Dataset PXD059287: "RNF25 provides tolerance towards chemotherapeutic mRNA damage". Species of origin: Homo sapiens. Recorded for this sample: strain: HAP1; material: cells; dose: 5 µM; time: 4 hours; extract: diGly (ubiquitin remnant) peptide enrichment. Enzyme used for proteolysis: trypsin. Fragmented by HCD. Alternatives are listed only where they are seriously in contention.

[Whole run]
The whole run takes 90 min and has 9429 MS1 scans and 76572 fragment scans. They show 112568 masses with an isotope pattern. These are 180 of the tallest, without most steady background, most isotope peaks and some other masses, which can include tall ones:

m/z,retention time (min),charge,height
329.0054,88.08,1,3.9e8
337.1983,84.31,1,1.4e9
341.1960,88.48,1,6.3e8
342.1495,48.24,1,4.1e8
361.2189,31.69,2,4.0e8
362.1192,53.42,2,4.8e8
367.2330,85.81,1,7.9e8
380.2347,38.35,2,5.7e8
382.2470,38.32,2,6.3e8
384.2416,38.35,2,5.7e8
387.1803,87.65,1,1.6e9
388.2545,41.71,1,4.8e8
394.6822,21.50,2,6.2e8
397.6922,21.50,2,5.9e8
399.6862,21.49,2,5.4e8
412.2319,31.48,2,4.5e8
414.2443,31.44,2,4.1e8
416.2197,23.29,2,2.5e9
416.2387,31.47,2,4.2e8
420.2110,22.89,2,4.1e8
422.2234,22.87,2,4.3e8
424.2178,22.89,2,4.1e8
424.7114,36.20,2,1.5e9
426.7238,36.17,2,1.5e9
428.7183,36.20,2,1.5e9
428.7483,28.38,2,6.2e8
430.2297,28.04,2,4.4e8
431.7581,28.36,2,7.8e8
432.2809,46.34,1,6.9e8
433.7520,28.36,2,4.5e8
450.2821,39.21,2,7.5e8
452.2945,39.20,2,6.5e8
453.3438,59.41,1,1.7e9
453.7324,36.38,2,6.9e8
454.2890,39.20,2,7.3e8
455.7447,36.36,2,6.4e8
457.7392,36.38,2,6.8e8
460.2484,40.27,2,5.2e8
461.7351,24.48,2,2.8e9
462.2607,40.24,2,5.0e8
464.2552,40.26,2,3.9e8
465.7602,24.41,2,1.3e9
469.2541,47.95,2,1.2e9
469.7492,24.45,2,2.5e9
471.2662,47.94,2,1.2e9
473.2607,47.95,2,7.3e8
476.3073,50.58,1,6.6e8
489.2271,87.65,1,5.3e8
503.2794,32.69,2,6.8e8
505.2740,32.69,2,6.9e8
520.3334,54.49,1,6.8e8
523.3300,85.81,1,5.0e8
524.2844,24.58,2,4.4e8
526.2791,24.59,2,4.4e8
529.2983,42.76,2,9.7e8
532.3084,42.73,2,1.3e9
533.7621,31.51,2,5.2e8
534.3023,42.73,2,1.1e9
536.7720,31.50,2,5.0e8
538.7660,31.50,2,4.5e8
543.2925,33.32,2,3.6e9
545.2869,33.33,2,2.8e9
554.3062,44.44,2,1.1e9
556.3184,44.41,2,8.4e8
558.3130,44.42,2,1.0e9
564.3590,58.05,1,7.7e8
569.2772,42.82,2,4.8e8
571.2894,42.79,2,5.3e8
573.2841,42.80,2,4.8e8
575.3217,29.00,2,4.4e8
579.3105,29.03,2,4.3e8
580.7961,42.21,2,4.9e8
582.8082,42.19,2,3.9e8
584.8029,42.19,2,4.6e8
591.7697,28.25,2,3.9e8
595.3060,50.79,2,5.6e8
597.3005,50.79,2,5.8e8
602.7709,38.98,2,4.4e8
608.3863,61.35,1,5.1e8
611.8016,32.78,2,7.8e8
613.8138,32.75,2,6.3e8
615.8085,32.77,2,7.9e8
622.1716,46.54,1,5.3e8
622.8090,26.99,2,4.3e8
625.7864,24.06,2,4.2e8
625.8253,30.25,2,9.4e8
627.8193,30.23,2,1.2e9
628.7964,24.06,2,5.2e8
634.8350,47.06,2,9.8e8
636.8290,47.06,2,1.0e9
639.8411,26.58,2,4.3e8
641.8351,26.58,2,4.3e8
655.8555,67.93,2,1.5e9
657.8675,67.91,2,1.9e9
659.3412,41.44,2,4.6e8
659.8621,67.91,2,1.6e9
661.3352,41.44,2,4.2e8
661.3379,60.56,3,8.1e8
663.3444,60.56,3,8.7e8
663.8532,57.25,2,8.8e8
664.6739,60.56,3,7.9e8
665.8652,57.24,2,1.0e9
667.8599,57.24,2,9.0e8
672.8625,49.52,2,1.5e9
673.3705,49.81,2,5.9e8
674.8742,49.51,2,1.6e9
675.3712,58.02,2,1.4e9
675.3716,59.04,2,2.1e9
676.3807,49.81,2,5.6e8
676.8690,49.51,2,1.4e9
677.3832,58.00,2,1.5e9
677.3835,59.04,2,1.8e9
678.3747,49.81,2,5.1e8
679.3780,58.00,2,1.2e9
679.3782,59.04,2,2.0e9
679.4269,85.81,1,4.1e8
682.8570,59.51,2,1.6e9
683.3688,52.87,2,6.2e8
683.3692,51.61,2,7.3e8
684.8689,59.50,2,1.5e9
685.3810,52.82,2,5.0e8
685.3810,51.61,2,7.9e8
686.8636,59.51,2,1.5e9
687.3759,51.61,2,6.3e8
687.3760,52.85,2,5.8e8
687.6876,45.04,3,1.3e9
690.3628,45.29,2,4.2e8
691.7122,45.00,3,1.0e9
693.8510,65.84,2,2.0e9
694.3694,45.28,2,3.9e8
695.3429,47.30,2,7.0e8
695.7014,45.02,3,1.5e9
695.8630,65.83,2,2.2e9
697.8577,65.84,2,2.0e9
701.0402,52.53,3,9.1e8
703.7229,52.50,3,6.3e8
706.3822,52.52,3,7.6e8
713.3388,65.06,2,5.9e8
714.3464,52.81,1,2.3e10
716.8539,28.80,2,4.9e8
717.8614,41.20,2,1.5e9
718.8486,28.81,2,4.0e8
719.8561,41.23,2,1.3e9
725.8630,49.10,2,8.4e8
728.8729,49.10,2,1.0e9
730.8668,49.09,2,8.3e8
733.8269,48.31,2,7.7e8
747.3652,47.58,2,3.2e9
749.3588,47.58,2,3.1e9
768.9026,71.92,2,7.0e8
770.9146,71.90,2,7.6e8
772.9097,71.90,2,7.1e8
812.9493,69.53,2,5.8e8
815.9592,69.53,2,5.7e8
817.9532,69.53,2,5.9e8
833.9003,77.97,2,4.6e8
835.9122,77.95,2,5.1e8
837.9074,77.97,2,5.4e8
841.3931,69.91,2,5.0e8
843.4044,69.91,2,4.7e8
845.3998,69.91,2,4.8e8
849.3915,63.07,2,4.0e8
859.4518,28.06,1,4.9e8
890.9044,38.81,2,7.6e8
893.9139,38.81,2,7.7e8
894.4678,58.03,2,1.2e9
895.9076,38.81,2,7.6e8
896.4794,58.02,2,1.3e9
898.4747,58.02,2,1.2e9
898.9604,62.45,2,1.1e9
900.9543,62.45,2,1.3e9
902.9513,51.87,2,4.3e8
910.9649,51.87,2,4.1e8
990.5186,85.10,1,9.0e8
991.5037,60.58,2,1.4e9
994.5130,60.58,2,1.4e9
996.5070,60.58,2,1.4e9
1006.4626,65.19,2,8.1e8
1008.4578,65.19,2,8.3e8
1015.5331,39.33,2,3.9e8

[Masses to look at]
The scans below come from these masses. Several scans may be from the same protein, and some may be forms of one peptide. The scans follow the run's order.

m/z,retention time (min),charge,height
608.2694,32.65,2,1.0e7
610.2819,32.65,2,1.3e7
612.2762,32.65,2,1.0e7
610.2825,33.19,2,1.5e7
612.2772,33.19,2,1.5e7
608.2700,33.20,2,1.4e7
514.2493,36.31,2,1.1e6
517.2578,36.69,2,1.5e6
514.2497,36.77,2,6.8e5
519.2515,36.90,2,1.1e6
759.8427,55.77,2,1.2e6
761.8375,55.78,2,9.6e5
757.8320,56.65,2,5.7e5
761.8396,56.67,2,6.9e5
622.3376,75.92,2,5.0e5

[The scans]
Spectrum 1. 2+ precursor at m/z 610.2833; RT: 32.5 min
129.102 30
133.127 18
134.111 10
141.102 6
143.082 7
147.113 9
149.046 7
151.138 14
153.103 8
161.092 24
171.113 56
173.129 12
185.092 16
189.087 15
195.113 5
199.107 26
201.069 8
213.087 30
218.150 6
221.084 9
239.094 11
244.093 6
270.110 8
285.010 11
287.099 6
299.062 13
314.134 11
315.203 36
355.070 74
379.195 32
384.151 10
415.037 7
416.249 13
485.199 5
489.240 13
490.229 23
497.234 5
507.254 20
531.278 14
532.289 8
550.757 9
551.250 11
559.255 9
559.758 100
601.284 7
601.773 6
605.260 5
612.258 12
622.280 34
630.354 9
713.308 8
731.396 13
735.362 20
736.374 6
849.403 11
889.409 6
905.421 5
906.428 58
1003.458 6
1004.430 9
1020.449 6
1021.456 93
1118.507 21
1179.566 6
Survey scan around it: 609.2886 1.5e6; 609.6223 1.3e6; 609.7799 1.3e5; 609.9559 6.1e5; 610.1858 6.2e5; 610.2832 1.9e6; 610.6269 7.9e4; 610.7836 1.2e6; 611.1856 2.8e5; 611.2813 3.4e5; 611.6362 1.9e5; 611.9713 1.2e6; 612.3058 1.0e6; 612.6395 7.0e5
Best hit: TPDGNLDQC[+125.0477]K[+4.0251] - 0.90
Ion assignments: y1-H2O+ 133.13 | y1-NH3+ 134.11 | y1+ 151.14 | a2+ 171.11 | int. PD-CO 185.09 | b2+ 199.11 | int. PD 213.09 | int. DQ 244.09 | int. PDG 270.11 | int. DGN 287.10 | b3+ 314.13 | y2+ 379.20 | int. PDGN 384.15 | b5+ 485.20 | y3-H2O+ 489.24 | y3-NH3+ 490.23 | int. PDGNL 497.23 | y3+ 507.25 | y9-H2O++ 550.76 | y9++ 559.76 | prec-NH3++ 601.77 | int. PDGNLD 612.26 | y4+ 622.28 | b7+ 713.31 | y5+ 735.36 | y6+ 849.40 | y7-NH3+ 889.41 | y7+ 906.43 | y8-NH3+ 1004.43 | y8+ 1021.46 | y9+ 1118.51

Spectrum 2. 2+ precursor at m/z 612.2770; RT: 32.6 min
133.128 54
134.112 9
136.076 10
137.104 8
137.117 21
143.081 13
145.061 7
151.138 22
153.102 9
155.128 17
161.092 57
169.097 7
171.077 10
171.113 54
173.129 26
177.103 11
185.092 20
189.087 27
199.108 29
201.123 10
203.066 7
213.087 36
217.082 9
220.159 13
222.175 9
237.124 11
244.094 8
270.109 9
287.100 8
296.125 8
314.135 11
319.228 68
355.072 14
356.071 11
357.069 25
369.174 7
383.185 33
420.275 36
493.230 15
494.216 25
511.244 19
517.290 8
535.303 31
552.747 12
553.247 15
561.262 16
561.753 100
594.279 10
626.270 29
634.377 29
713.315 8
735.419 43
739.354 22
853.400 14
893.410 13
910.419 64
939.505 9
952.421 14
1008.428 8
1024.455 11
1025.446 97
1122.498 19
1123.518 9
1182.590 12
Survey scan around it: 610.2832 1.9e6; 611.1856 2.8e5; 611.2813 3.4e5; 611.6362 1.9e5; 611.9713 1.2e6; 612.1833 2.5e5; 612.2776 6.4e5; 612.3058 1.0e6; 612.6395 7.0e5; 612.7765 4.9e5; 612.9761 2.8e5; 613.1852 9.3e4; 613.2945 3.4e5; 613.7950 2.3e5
Compared with scan 1, the neutral mass is about 3.99 Da heavier. Shared peaks include that scan's b2+, b3+ and b7+. Shifted by that mass: scan 1's y1+ to 155.13, y2+ to 383.19, y3+ to 511.24, y4+ to 626.27, y5+ to 739.35.
Best hit: TPDGNLDQC[+125.0477]K[+8.0142] - 0.90
Ion assignments: y1-H2O+ 137.12 | y1+ 155.13 | a2+ 171.11 | int. PD-CO 185.09 | b2+ 199.11 | int. PD 213.09 | int. DQ 244.09 | int. PDG 270.11 | int. DGN 287.10 | b3-H2O+ 296.13 | b3+ 314.14 | y2+ 383.19 | y3-H2O+ 493.23 | y3-NH3+ 494.22 | y3+ 511.24 | y9-H2O++ 552.75 | y9-H2O++ M+1 553.25 | y9++ 561.75 | y4+ 626.27 | b7+ 713.32 | y5+ 739.35 | y6+ 853.40 | y7+ 910.42 | y8-NH3+ 1008.43 | y8+ 1025.45 | y9+ 1122.50

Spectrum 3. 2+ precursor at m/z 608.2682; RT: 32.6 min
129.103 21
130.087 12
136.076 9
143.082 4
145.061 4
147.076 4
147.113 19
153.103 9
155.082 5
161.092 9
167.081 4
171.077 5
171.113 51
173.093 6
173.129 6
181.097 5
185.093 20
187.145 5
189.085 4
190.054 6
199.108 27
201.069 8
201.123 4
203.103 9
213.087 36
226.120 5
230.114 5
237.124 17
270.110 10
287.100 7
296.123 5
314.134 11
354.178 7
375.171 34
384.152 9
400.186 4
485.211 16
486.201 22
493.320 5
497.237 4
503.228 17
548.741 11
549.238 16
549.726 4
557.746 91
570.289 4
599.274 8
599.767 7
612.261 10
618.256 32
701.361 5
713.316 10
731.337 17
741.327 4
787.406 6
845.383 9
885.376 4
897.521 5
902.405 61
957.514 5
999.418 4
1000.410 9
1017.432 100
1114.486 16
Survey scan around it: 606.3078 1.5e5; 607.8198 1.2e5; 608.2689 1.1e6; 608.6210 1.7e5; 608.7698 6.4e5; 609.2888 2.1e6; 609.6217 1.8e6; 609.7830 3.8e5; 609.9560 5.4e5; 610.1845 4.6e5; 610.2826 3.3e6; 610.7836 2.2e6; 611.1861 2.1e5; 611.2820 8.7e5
Compared with scan 1, the neutral mass is about 4.03 Da lighter. Shared peaks include scan 1's b2+, b3+ and b7+. Moved by the same mass: that scan's y1+ to 147.11, y2+ to 375.17, y3+ to 503.23, y4+ to 618.26, y5+ to 731.34.
Best hit: TPDGNLDQC[+125.0477]K - 0.90
Ion assignments: y1-H2O+ 129.10 | y1-NH3+ 130.09 | y1+ 147.11 | a2+ 171.11 | b2-H2O+ 181.10 | int. PD-CO 185.09 | b2+ 199.11 | int. PD 213.09 | int. PDG 270.11 | int. DGN 287.10 | b3-H2O+ 296.12 | b3+ 314.13 | y2+ 375.17 | int. PDGN 384.15 | int. DGNL 400.19 | y3-NH3+ 486.20 | int. PDGNL 497.24 | y3+ 503.23 | y9-H2O++ 548.74 | y9-NH3++ 549.24 | y9++ 557.75 | int. PDGNLD 612.26 | y4+ 618.26 | b7+ 713.32 | y5+ 731.34 | y6+ 845.38 | y7-NH3+ 885.38 | y7+ 902.41 | y8-H2O+ 999.42 | y8-NH3+ 1000.41 | y8+ 1017.43 | y9+ 1114.49

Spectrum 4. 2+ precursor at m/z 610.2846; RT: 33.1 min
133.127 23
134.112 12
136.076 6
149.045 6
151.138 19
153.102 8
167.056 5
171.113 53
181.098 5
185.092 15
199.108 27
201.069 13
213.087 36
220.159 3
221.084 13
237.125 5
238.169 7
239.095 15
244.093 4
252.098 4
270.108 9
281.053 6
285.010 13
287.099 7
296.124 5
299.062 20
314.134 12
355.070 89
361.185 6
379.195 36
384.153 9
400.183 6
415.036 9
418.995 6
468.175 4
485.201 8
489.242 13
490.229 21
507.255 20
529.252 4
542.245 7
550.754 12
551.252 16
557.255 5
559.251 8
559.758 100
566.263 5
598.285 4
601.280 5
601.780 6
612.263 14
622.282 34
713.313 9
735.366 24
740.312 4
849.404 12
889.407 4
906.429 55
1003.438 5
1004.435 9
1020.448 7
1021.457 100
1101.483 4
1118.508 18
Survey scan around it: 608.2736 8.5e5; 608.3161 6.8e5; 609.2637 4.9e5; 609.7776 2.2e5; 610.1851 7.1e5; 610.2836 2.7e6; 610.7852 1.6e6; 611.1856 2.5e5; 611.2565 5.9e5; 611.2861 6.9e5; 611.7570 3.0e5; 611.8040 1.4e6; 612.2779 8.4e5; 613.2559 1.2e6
The same precursor as scan 1. Recurring here: scan 1's y3+, y4+, y5+, y6+, y7+, y8+, y9+ and y9++.
Best hit: TPDGNLDQC[+125.0477]K[+4.0251] - 0.90
Ion assignments: y1-H2O+ 133.13 | y1-NH3+ 134.11 | y1+ 151.14 | a2+ 171.11 | b2-H2O+ 181.10 | int. PD-CO 185.09 | b2+ 199.11 | int. PD 213.09 | int. DQ 244.09 | int. PDG 270.11 | int. DGN 287.10 | b3-H2O+ 296.12 | b3+ 314.13 | y2-H2O+ 361.19 | y2+ 379.20 | int. PDGN 384.15 | int. DGNL 400.18 | b5-NH3+ 468.18 | b5+ 485.20 | y3-H2O+ 489.24 | y3-NH3+ 490.23 | y3+ 507.26 | y9-H2O++ 550.75 | y9-H2O++ M+1 551.25 | y9++ 559.76 | b6+ 598.29 | prec-H2O++ 601.28 | prec-H2O++ M+1 601.78 | int. PDGNLD 612.26 | y4+ 622.28 | b7+ 713.31 | y5+ 735.37 | y6+ 849.40 | y7-NH3+ 889.41 | y7+ 906.43 | y8-H2O+ 1003.44 | y8-NH3+ 1004.44 | y8+ 1021.46 | y9-NH3+ 1101.48 | y9+ 1118.51

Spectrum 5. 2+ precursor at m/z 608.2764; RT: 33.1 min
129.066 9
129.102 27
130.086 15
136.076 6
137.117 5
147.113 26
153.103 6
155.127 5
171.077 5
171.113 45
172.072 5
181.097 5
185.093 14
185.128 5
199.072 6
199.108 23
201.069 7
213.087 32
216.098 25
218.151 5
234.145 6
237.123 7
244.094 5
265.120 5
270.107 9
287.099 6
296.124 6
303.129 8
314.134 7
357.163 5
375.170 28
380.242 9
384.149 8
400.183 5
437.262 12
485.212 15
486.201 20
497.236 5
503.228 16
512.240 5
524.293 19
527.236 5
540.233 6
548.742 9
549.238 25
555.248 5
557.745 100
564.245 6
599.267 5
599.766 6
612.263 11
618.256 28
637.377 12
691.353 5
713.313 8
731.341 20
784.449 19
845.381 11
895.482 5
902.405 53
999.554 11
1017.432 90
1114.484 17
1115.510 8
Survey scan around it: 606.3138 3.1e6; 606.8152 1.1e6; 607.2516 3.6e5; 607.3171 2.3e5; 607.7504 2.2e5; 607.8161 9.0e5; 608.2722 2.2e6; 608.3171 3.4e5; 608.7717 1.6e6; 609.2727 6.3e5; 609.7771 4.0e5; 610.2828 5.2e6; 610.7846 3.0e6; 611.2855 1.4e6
Same precursor as scan 3. The peaks in common include scan 3's y3+, y4+, y5+, y6+, y7+, y8+, y9+ and y9++.
Best hit: TPDGNLDQC[+125.0477]K - 0.90
Ion assignments: y1-H2O+ 129.10 | y1-NH3+ 130.09 | y1+ 147.11 | a2+ 171.11 | int. GN 172.07 | b2-H2O+ 181.10 | int. PD-CO 185.09 | b2+ 199.11 | int. PD 213.09 | int. DQ-CO 216.10 | int. DQ 244.09 | int. PDG 270.11 | int. DGN 287.10 | b3-H2O+ 296.12 | b3+ 314.13 | y2+ 375.17 | int. PDGN 384.15 | int. DGNL 400.18 | y3-NH3+ 486.20 | int. PDGNL 497.24 | y3+ 503.23 | y9-H2O++ 548.74 | y9-NH3++ 549.24 | y9++ 557.75 | prec-H2O++ 599.27 | prec-H2O++ M+1 599.77 | int. PDGNLD 612.26 | y4+ 618.26 | b7+ 713.31 | y5+ 731.34 | y6+ 845.38 | y7+ 902.41 | y8+ 1017.43 | y9+ 1114.48

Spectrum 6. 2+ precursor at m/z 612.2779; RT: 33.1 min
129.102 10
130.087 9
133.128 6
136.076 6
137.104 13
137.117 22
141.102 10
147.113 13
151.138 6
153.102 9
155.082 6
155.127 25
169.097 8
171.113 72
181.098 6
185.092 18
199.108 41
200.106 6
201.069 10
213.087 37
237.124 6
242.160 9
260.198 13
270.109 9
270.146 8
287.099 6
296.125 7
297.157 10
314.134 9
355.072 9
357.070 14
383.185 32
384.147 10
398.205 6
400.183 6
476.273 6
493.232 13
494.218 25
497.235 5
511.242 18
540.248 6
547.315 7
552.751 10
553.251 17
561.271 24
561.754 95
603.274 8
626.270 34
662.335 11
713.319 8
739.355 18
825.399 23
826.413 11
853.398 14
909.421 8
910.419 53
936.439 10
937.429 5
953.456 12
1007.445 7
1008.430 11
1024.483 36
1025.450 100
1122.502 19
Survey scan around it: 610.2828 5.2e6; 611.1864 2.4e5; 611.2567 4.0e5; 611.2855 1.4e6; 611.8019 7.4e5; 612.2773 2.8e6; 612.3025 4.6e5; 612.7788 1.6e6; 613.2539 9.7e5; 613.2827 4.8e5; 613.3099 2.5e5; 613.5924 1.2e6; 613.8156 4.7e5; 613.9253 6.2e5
The same precursor as scan 2. Recurring here: scan 2's y3+, y4+, y5+, y6+, y7+, y8+, y9+ and y9++.
Best hit: TPDGNLDQC[+125.0477]K[+8.0142] - 0.90
Ion assignments: y1-H2O+ 137.12 | y1+ 155.13 | a2+ 171.11 | b2-H2O+ 181.10 | int. PD-CO 185.09 | b2+ 199.11 | int. PD 213.09 | int. PDG 270.11 | int. DGN 287.10 | b3-H2O+ 296.13 | b3+ 314.13 | y2+ 383.19 | int. DGNL 400.18 | y3-H2O+ 493.23 | y3-NH3+ 494.22 | int. PDGNL 497.24 | y3+ 511.24 | y9-H2O++ 552.75 | y9++ 561.75 | prec-H2O++ 603.27 | y4+ 626.27 | b7+ 713.32 | y5+ 739.36 | y6+ 853.40 | y7+ 910.42 | y8-H2O+ 1007.45 | y8-NH3+ 1008.43 | y8+ 1025.45 | y9+ 1122.50

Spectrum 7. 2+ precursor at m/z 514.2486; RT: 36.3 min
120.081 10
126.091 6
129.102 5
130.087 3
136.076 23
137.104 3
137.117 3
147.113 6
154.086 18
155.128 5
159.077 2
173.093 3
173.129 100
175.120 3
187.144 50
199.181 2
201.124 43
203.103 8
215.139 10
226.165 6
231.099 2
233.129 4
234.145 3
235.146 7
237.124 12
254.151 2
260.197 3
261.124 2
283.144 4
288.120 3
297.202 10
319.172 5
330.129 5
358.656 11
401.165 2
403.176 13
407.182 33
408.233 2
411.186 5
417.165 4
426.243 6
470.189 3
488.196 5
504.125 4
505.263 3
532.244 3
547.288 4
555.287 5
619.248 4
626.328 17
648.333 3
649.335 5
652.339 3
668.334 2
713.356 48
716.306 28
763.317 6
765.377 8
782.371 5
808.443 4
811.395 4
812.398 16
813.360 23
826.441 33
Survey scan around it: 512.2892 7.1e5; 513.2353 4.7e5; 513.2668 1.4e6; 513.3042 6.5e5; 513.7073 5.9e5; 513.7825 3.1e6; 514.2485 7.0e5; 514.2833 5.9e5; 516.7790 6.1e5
Best hit: TLPPTDC[+125.0477]R - 0.90
Ion assignments: y1+ 175.12 | a2+ 187.14 | b2+ 215.14 | y5++ 358.66 | y2+ 403.18 | y6++ 407.18 | int. PPTD 411.19 | y4+ 619.25 | y5+ 716.31 | y6+ 813.36

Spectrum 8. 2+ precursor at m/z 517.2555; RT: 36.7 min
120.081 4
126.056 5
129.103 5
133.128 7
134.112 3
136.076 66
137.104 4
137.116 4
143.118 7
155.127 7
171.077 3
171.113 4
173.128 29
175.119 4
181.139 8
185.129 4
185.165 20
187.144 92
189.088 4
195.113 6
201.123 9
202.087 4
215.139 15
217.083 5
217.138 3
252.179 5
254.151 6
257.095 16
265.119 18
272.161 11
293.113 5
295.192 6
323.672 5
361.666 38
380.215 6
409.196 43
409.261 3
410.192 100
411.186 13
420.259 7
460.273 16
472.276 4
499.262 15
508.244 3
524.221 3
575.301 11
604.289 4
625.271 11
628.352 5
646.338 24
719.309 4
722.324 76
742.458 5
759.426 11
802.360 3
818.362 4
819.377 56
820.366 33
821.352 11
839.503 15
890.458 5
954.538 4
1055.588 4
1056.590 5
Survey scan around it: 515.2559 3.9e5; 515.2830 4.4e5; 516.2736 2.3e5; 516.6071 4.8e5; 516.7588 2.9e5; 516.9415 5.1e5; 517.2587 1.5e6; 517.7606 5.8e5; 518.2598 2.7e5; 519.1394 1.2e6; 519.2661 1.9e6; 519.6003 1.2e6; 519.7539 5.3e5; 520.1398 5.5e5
Against scan 7, the neutral mass is about 6.01 Da heavier. Recurring here: scan 7's b2+. Shifted by that mass, divided by the ion's charge: scan 7's y1+ to 181.14, y2+ to 409.20, y4+ to 625.27, y5+ to 722.32, y5++ to 361.67.
Best hit: TLPPTDC[+125.0477]R[+6.0201] - 0.85
Ion assignments: y1+ 181.14 | a2+ 187.14 | int. TD-CO 189.09 | int. PP 195.11 | b2+ 215.14 | int. TD 217.08 | y5++ 361.67 | y2+ 409.20 | y6++ 410.19 | int. PPTD 411.19 | y3+ 524.22 | y4+ 625.27 | y5+ 722.32 | y6+ 819.38

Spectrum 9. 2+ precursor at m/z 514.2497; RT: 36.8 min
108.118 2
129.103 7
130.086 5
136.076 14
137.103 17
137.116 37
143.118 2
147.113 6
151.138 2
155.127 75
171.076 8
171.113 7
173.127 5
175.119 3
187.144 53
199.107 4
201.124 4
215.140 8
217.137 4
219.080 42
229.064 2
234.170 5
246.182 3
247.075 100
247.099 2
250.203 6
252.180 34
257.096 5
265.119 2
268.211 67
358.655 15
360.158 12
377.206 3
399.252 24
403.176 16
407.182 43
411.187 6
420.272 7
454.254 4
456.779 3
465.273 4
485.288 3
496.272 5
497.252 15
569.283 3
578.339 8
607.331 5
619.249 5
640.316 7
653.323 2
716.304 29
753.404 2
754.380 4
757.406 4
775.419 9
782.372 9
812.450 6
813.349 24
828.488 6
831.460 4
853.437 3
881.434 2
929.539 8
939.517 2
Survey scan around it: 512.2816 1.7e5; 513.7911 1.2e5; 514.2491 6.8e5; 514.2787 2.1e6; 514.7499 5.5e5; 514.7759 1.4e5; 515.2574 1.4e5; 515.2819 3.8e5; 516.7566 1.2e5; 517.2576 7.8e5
The same precursor as scan 7 and at about the same time. Shared peaks include scan 7's b2+, y1+, y2+, y4+, y5+, y5++, y6+ and y6++.
Best hit: TLPPTDC[+125.0477]R - 0.90
Ion assignments: y1+ 175.12 | a2+ 187.14 | b2+ 215.14 | y5++ 358.66 | y2+ 403.18 | y6++ 407.18 | int. PPTD 411.19 | y4+ 619.25 | y5+ 716.30 | y6+ 813.35

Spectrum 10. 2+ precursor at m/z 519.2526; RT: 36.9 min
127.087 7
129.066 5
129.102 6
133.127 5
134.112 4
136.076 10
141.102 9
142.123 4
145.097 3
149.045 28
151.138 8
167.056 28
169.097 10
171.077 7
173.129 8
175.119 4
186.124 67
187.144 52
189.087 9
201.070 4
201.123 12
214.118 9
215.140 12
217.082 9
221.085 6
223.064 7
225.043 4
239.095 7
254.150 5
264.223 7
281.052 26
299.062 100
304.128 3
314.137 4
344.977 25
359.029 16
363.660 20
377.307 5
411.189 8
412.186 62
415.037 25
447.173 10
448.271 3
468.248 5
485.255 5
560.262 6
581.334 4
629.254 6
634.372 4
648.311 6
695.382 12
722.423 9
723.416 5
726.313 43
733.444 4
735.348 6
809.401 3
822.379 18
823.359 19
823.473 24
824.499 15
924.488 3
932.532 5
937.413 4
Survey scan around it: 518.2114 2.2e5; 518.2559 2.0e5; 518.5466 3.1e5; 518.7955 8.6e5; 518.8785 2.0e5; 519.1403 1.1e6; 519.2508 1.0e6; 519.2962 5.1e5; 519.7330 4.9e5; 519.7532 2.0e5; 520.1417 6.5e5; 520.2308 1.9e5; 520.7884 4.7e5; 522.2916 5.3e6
Best hit: unknown

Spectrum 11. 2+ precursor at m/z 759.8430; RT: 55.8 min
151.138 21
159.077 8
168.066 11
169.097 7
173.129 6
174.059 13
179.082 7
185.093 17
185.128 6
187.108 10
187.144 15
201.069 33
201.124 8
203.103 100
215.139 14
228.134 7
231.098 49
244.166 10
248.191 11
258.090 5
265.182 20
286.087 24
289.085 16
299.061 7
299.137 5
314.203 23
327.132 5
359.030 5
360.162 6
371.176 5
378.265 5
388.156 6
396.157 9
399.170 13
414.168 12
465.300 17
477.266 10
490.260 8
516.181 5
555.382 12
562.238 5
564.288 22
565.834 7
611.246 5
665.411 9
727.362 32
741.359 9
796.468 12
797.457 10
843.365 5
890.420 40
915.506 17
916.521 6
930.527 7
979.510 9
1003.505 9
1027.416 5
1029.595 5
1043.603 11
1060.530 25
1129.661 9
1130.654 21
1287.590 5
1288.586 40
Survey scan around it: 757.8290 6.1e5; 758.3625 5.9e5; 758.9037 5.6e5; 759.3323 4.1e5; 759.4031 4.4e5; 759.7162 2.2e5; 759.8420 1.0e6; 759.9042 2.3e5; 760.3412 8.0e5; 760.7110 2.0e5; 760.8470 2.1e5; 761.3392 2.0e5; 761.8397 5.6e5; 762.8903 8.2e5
Best hit: TEC[+125.0477]GLYYSYYK[+4.0251] - 0.90
Ion assignments: y1+ 151.14 | a2+ 203.10 | b2+ 231.10 | int. C[+125.0477]G-CO 258.09 | int. C[+125.0477]G 286.09 | int. YY-CO 299.14 | y2+ 314.20 | int. YY 327.13 | int. YYS-H2O 396.16 | int. C[+125.0477]GL 399.17 | int. YYS 414.17 | y3+ 477.27 | b4+ 516.18 | int. C[+125.0477]GLY 562.24 | y4+ 564.29 | b5-H2O+ 611.25 | y5+ 727.36 | y6+ 890.42 | y7+ 1003.51 | y8+ 1060.53 | y9+ 1288.59

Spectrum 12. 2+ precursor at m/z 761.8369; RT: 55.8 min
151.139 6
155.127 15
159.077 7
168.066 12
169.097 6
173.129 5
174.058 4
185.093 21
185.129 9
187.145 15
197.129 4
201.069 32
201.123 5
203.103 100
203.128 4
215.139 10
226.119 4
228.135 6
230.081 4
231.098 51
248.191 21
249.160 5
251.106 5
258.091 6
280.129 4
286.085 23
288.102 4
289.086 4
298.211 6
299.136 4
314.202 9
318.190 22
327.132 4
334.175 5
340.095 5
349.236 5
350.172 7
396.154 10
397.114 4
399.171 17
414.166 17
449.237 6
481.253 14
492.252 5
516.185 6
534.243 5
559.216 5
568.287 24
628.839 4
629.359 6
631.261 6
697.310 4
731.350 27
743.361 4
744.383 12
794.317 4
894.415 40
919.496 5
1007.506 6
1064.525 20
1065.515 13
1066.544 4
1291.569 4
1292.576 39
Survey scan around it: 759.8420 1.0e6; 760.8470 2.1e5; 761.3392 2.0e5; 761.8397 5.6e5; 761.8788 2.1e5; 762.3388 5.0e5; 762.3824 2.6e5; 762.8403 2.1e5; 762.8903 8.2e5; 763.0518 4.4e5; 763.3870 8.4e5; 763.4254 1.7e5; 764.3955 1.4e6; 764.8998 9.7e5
Compared with scan 11, this peptide measures about 3.99 Da heavier. Recurring here: that scan's b2+. Moved by the same mass: scan 11's y1+ to 155.13, y2+ to 318.19, y3+ to 481.25, y4+ to 568.29, y5+ to 731.35.
Best hit: TEC[+125.0477]GLYYSYYK[+8.0142] - 0.90
Ion assignments: y1+ 155.13 | a2+ 203.10 | b2+ 231.10 | int. YS 251.11 | int. C[+125.0477]G-CO 258.09 | int. C[+125.0477]G 286.09 | y2+ 318.19 | int. YY 327.13 | int. GLY 334.18 | int. YYS-H2O 396.15 | int. C[+125.0477]GL 399.17 | int. YYS 414.17 | y3+ 481.25 | y4+ 568.29 | y5+ 731.35 | y6+ 894.42 | y7+ 1007.51 | y8+ 1064.53 | y9+ 1292.58

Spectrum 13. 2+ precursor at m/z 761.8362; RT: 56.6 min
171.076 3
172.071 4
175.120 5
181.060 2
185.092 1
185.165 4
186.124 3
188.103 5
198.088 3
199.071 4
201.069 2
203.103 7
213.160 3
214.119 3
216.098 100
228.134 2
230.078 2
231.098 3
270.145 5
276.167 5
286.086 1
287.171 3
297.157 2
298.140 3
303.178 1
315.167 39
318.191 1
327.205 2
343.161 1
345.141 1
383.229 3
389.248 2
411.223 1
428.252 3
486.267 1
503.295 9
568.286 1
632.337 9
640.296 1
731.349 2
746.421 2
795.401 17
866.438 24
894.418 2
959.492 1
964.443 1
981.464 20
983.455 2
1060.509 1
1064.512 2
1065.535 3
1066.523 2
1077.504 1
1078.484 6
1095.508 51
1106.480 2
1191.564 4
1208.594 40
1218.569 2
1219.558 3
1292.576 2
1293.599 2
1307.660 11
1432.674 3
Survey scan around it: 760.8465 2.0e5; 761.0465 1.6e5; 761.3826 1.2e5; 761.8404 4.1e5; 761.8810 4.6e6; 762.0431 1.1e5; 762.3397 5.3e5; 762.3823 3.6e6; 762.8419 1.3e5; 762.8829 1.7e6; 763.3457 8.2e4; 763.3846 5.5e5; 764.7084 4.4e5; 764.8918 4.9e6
The same precursor as scan 12. Shared peaks include scan 12's b2+, y2+, y4+, y5+, y6+, y8+ and y9+.
Best hit: TEC[+125.0477]GLYYSYYK[+8.0142] - 0.65
Ion assignments: a2+ 203.10 | b2+ 231.10 | y2+ 318.19 | y4+ 568.29 | y5+ 731.35 | y6+ 894.42 | y8+ 1064.51 | y9+ 1292.58

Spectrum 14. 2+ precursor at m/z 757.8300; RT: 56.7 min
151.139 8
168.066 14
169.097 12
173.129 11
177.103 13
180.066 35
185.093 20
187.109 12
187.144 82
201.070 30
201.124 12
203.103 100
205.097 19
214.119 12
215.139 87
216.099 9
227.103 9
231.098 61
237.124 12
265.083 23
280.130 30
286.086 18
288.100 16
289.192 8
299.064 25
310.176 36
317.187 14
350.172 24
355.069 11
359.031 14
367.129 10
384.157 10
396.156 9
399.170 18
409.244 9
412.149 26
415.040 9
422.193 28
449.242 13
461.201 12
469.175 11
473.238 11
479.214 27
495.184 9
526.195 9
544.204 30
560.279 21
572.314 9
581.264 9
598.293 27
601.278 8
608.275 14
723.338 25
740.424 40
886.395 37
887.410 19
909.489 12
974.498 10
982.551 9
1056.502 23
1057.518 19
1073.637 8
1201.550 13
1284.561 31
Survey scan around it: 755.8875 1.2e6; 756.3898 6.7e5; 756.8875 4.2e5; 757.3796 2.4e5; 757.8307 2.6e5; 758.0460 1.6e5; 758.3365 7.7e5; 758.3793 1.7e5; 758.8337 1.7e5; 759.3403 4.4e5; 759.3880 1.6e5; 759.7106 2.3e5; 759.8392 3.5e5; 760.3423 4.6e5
Against scan 11, the neutral mass is about 4.03 Da lighter. Shared peaks include that scan's b2+. Moved by the same mass: that scan's y2+ to 310.18, y3+ to 473.24, y5+ to 723.34, y6+ to 886.40, y8+ to 1056.50.
Best hit: TEC[+125.0477]GLYYSYYK - 0.90
Ion assignments: a2+ 203.10 | b2+ 231.10 | y2+ 310.18 | int. C[+125.0477]GL 399.17 | y3+ 473.24 | y4+ 560.28 | y5+ 723.34 | y6+ 886.40 | y8+ 1056.50 | y9+ 1284.56

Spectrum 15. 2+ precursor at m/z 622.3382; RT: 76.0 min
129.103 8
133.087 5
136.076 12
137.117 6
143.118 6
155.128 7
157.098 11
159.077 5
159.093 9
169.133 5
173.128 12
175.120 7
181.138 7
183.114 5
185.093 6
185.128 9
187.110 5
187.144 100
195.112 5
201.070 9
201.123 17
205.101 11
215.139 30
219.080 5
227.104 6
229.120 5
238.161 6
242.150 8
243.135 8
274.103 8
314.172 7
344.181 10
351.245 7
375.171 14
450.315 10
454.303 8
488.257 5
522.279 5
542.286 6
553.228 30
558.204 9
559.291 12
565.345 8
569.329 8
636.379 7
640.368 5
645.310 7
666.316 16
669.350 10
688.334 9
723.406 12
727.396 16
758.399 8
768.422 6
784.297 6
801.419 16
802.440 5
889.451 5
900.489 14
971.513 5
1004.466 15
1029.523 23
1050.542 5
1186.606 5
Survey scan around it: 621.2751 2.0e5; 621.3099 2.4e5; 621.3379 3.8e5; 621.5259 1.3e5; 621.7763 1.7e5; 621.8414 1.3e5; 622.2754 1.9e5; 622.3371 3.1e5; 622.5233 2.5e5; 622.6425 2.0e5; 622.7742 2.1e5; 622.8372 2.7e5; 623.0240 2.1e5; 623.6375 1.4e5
Best hit: TLEVLEALC[+125.0477]K - 0.90
Ion assignments: y1-H2O+ 129.10 | a2+ 187.14 | b2+ 215.14 | int. LEA 314.17 | b3+ 344.18 | y2+ 375.17 | y3+ 488.26 | y4+ 559.29 | y5+ 688.33 | y6+ 801.42 | y7+ 900.49 | y8+ 1029.52

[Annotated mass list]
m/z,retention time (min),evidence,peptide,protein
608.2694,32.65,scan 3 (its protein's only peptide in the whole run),TPDGNLDQC[+125.0477]K,SLC7A1 (rests on one peptide)
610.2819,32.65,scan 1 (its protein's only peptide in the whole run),TPDGNLDQC[+125.0477]K[+4.0251],SLC7A1 (rests on one peptide)
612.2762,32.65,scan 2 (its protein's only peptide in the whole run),TPDGNLDQC[+125.0477]K[+8.0142],SLC7A1 (rests on one peptide)
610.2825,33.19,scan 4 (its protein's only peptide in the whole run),TPDGNLDQC[+125.0477]K[+4.0251],SLC7A1 (rests on one peptide)
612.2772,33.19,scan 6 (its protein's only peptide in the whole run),TPDGNLDQC[+125.0477]K[+8.0142],SLC7A1 (rests on one peptide)
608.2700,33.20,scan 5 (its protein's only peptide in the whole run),TPDGNLDQC[+125.0477]K,SLC7A1 (rests on one peptide)
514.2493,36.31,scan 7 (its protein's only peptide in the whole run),TLPPTDC[+125.0477]R,OSBPL2 (rests on one peptide)
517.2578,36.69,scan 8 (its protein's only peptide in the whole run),TLPPTDC[+125.0477]R[+6.0201],OSBPL2 (rests on one peptide)
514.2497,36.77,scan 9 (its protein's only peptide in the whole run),TLPPTDC[+125.0477]R,OSBPL2 (rests on one peptide)
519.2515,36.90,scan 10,unknown,-
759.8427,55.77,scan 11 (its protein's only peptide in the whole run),TEC[+125.0477]GLYYSYYK[+4.0251],DPY19L3 (rests on one peptide)
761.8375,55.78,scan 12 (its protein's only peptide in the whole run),TEC[+125.0477]GLYYSYYK[+8.0142],DPY19L3 (rests on one peptide)
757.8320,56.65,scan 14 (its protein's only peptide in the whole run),TEC[+125.0477]GLYYSYYK,DPY19L3 (rests on one peptide)
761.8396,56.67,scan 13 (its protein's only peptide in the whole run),TEC[+125.0477]GLYYSYYK[+8.0142] (uncertain),"DPY19L3, if the peptide is right (rests on one peptide)"
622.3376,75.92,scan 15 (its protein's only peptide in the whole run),TLEVLEALC[+125.0477]K,BORCS6 (rests on one peptide)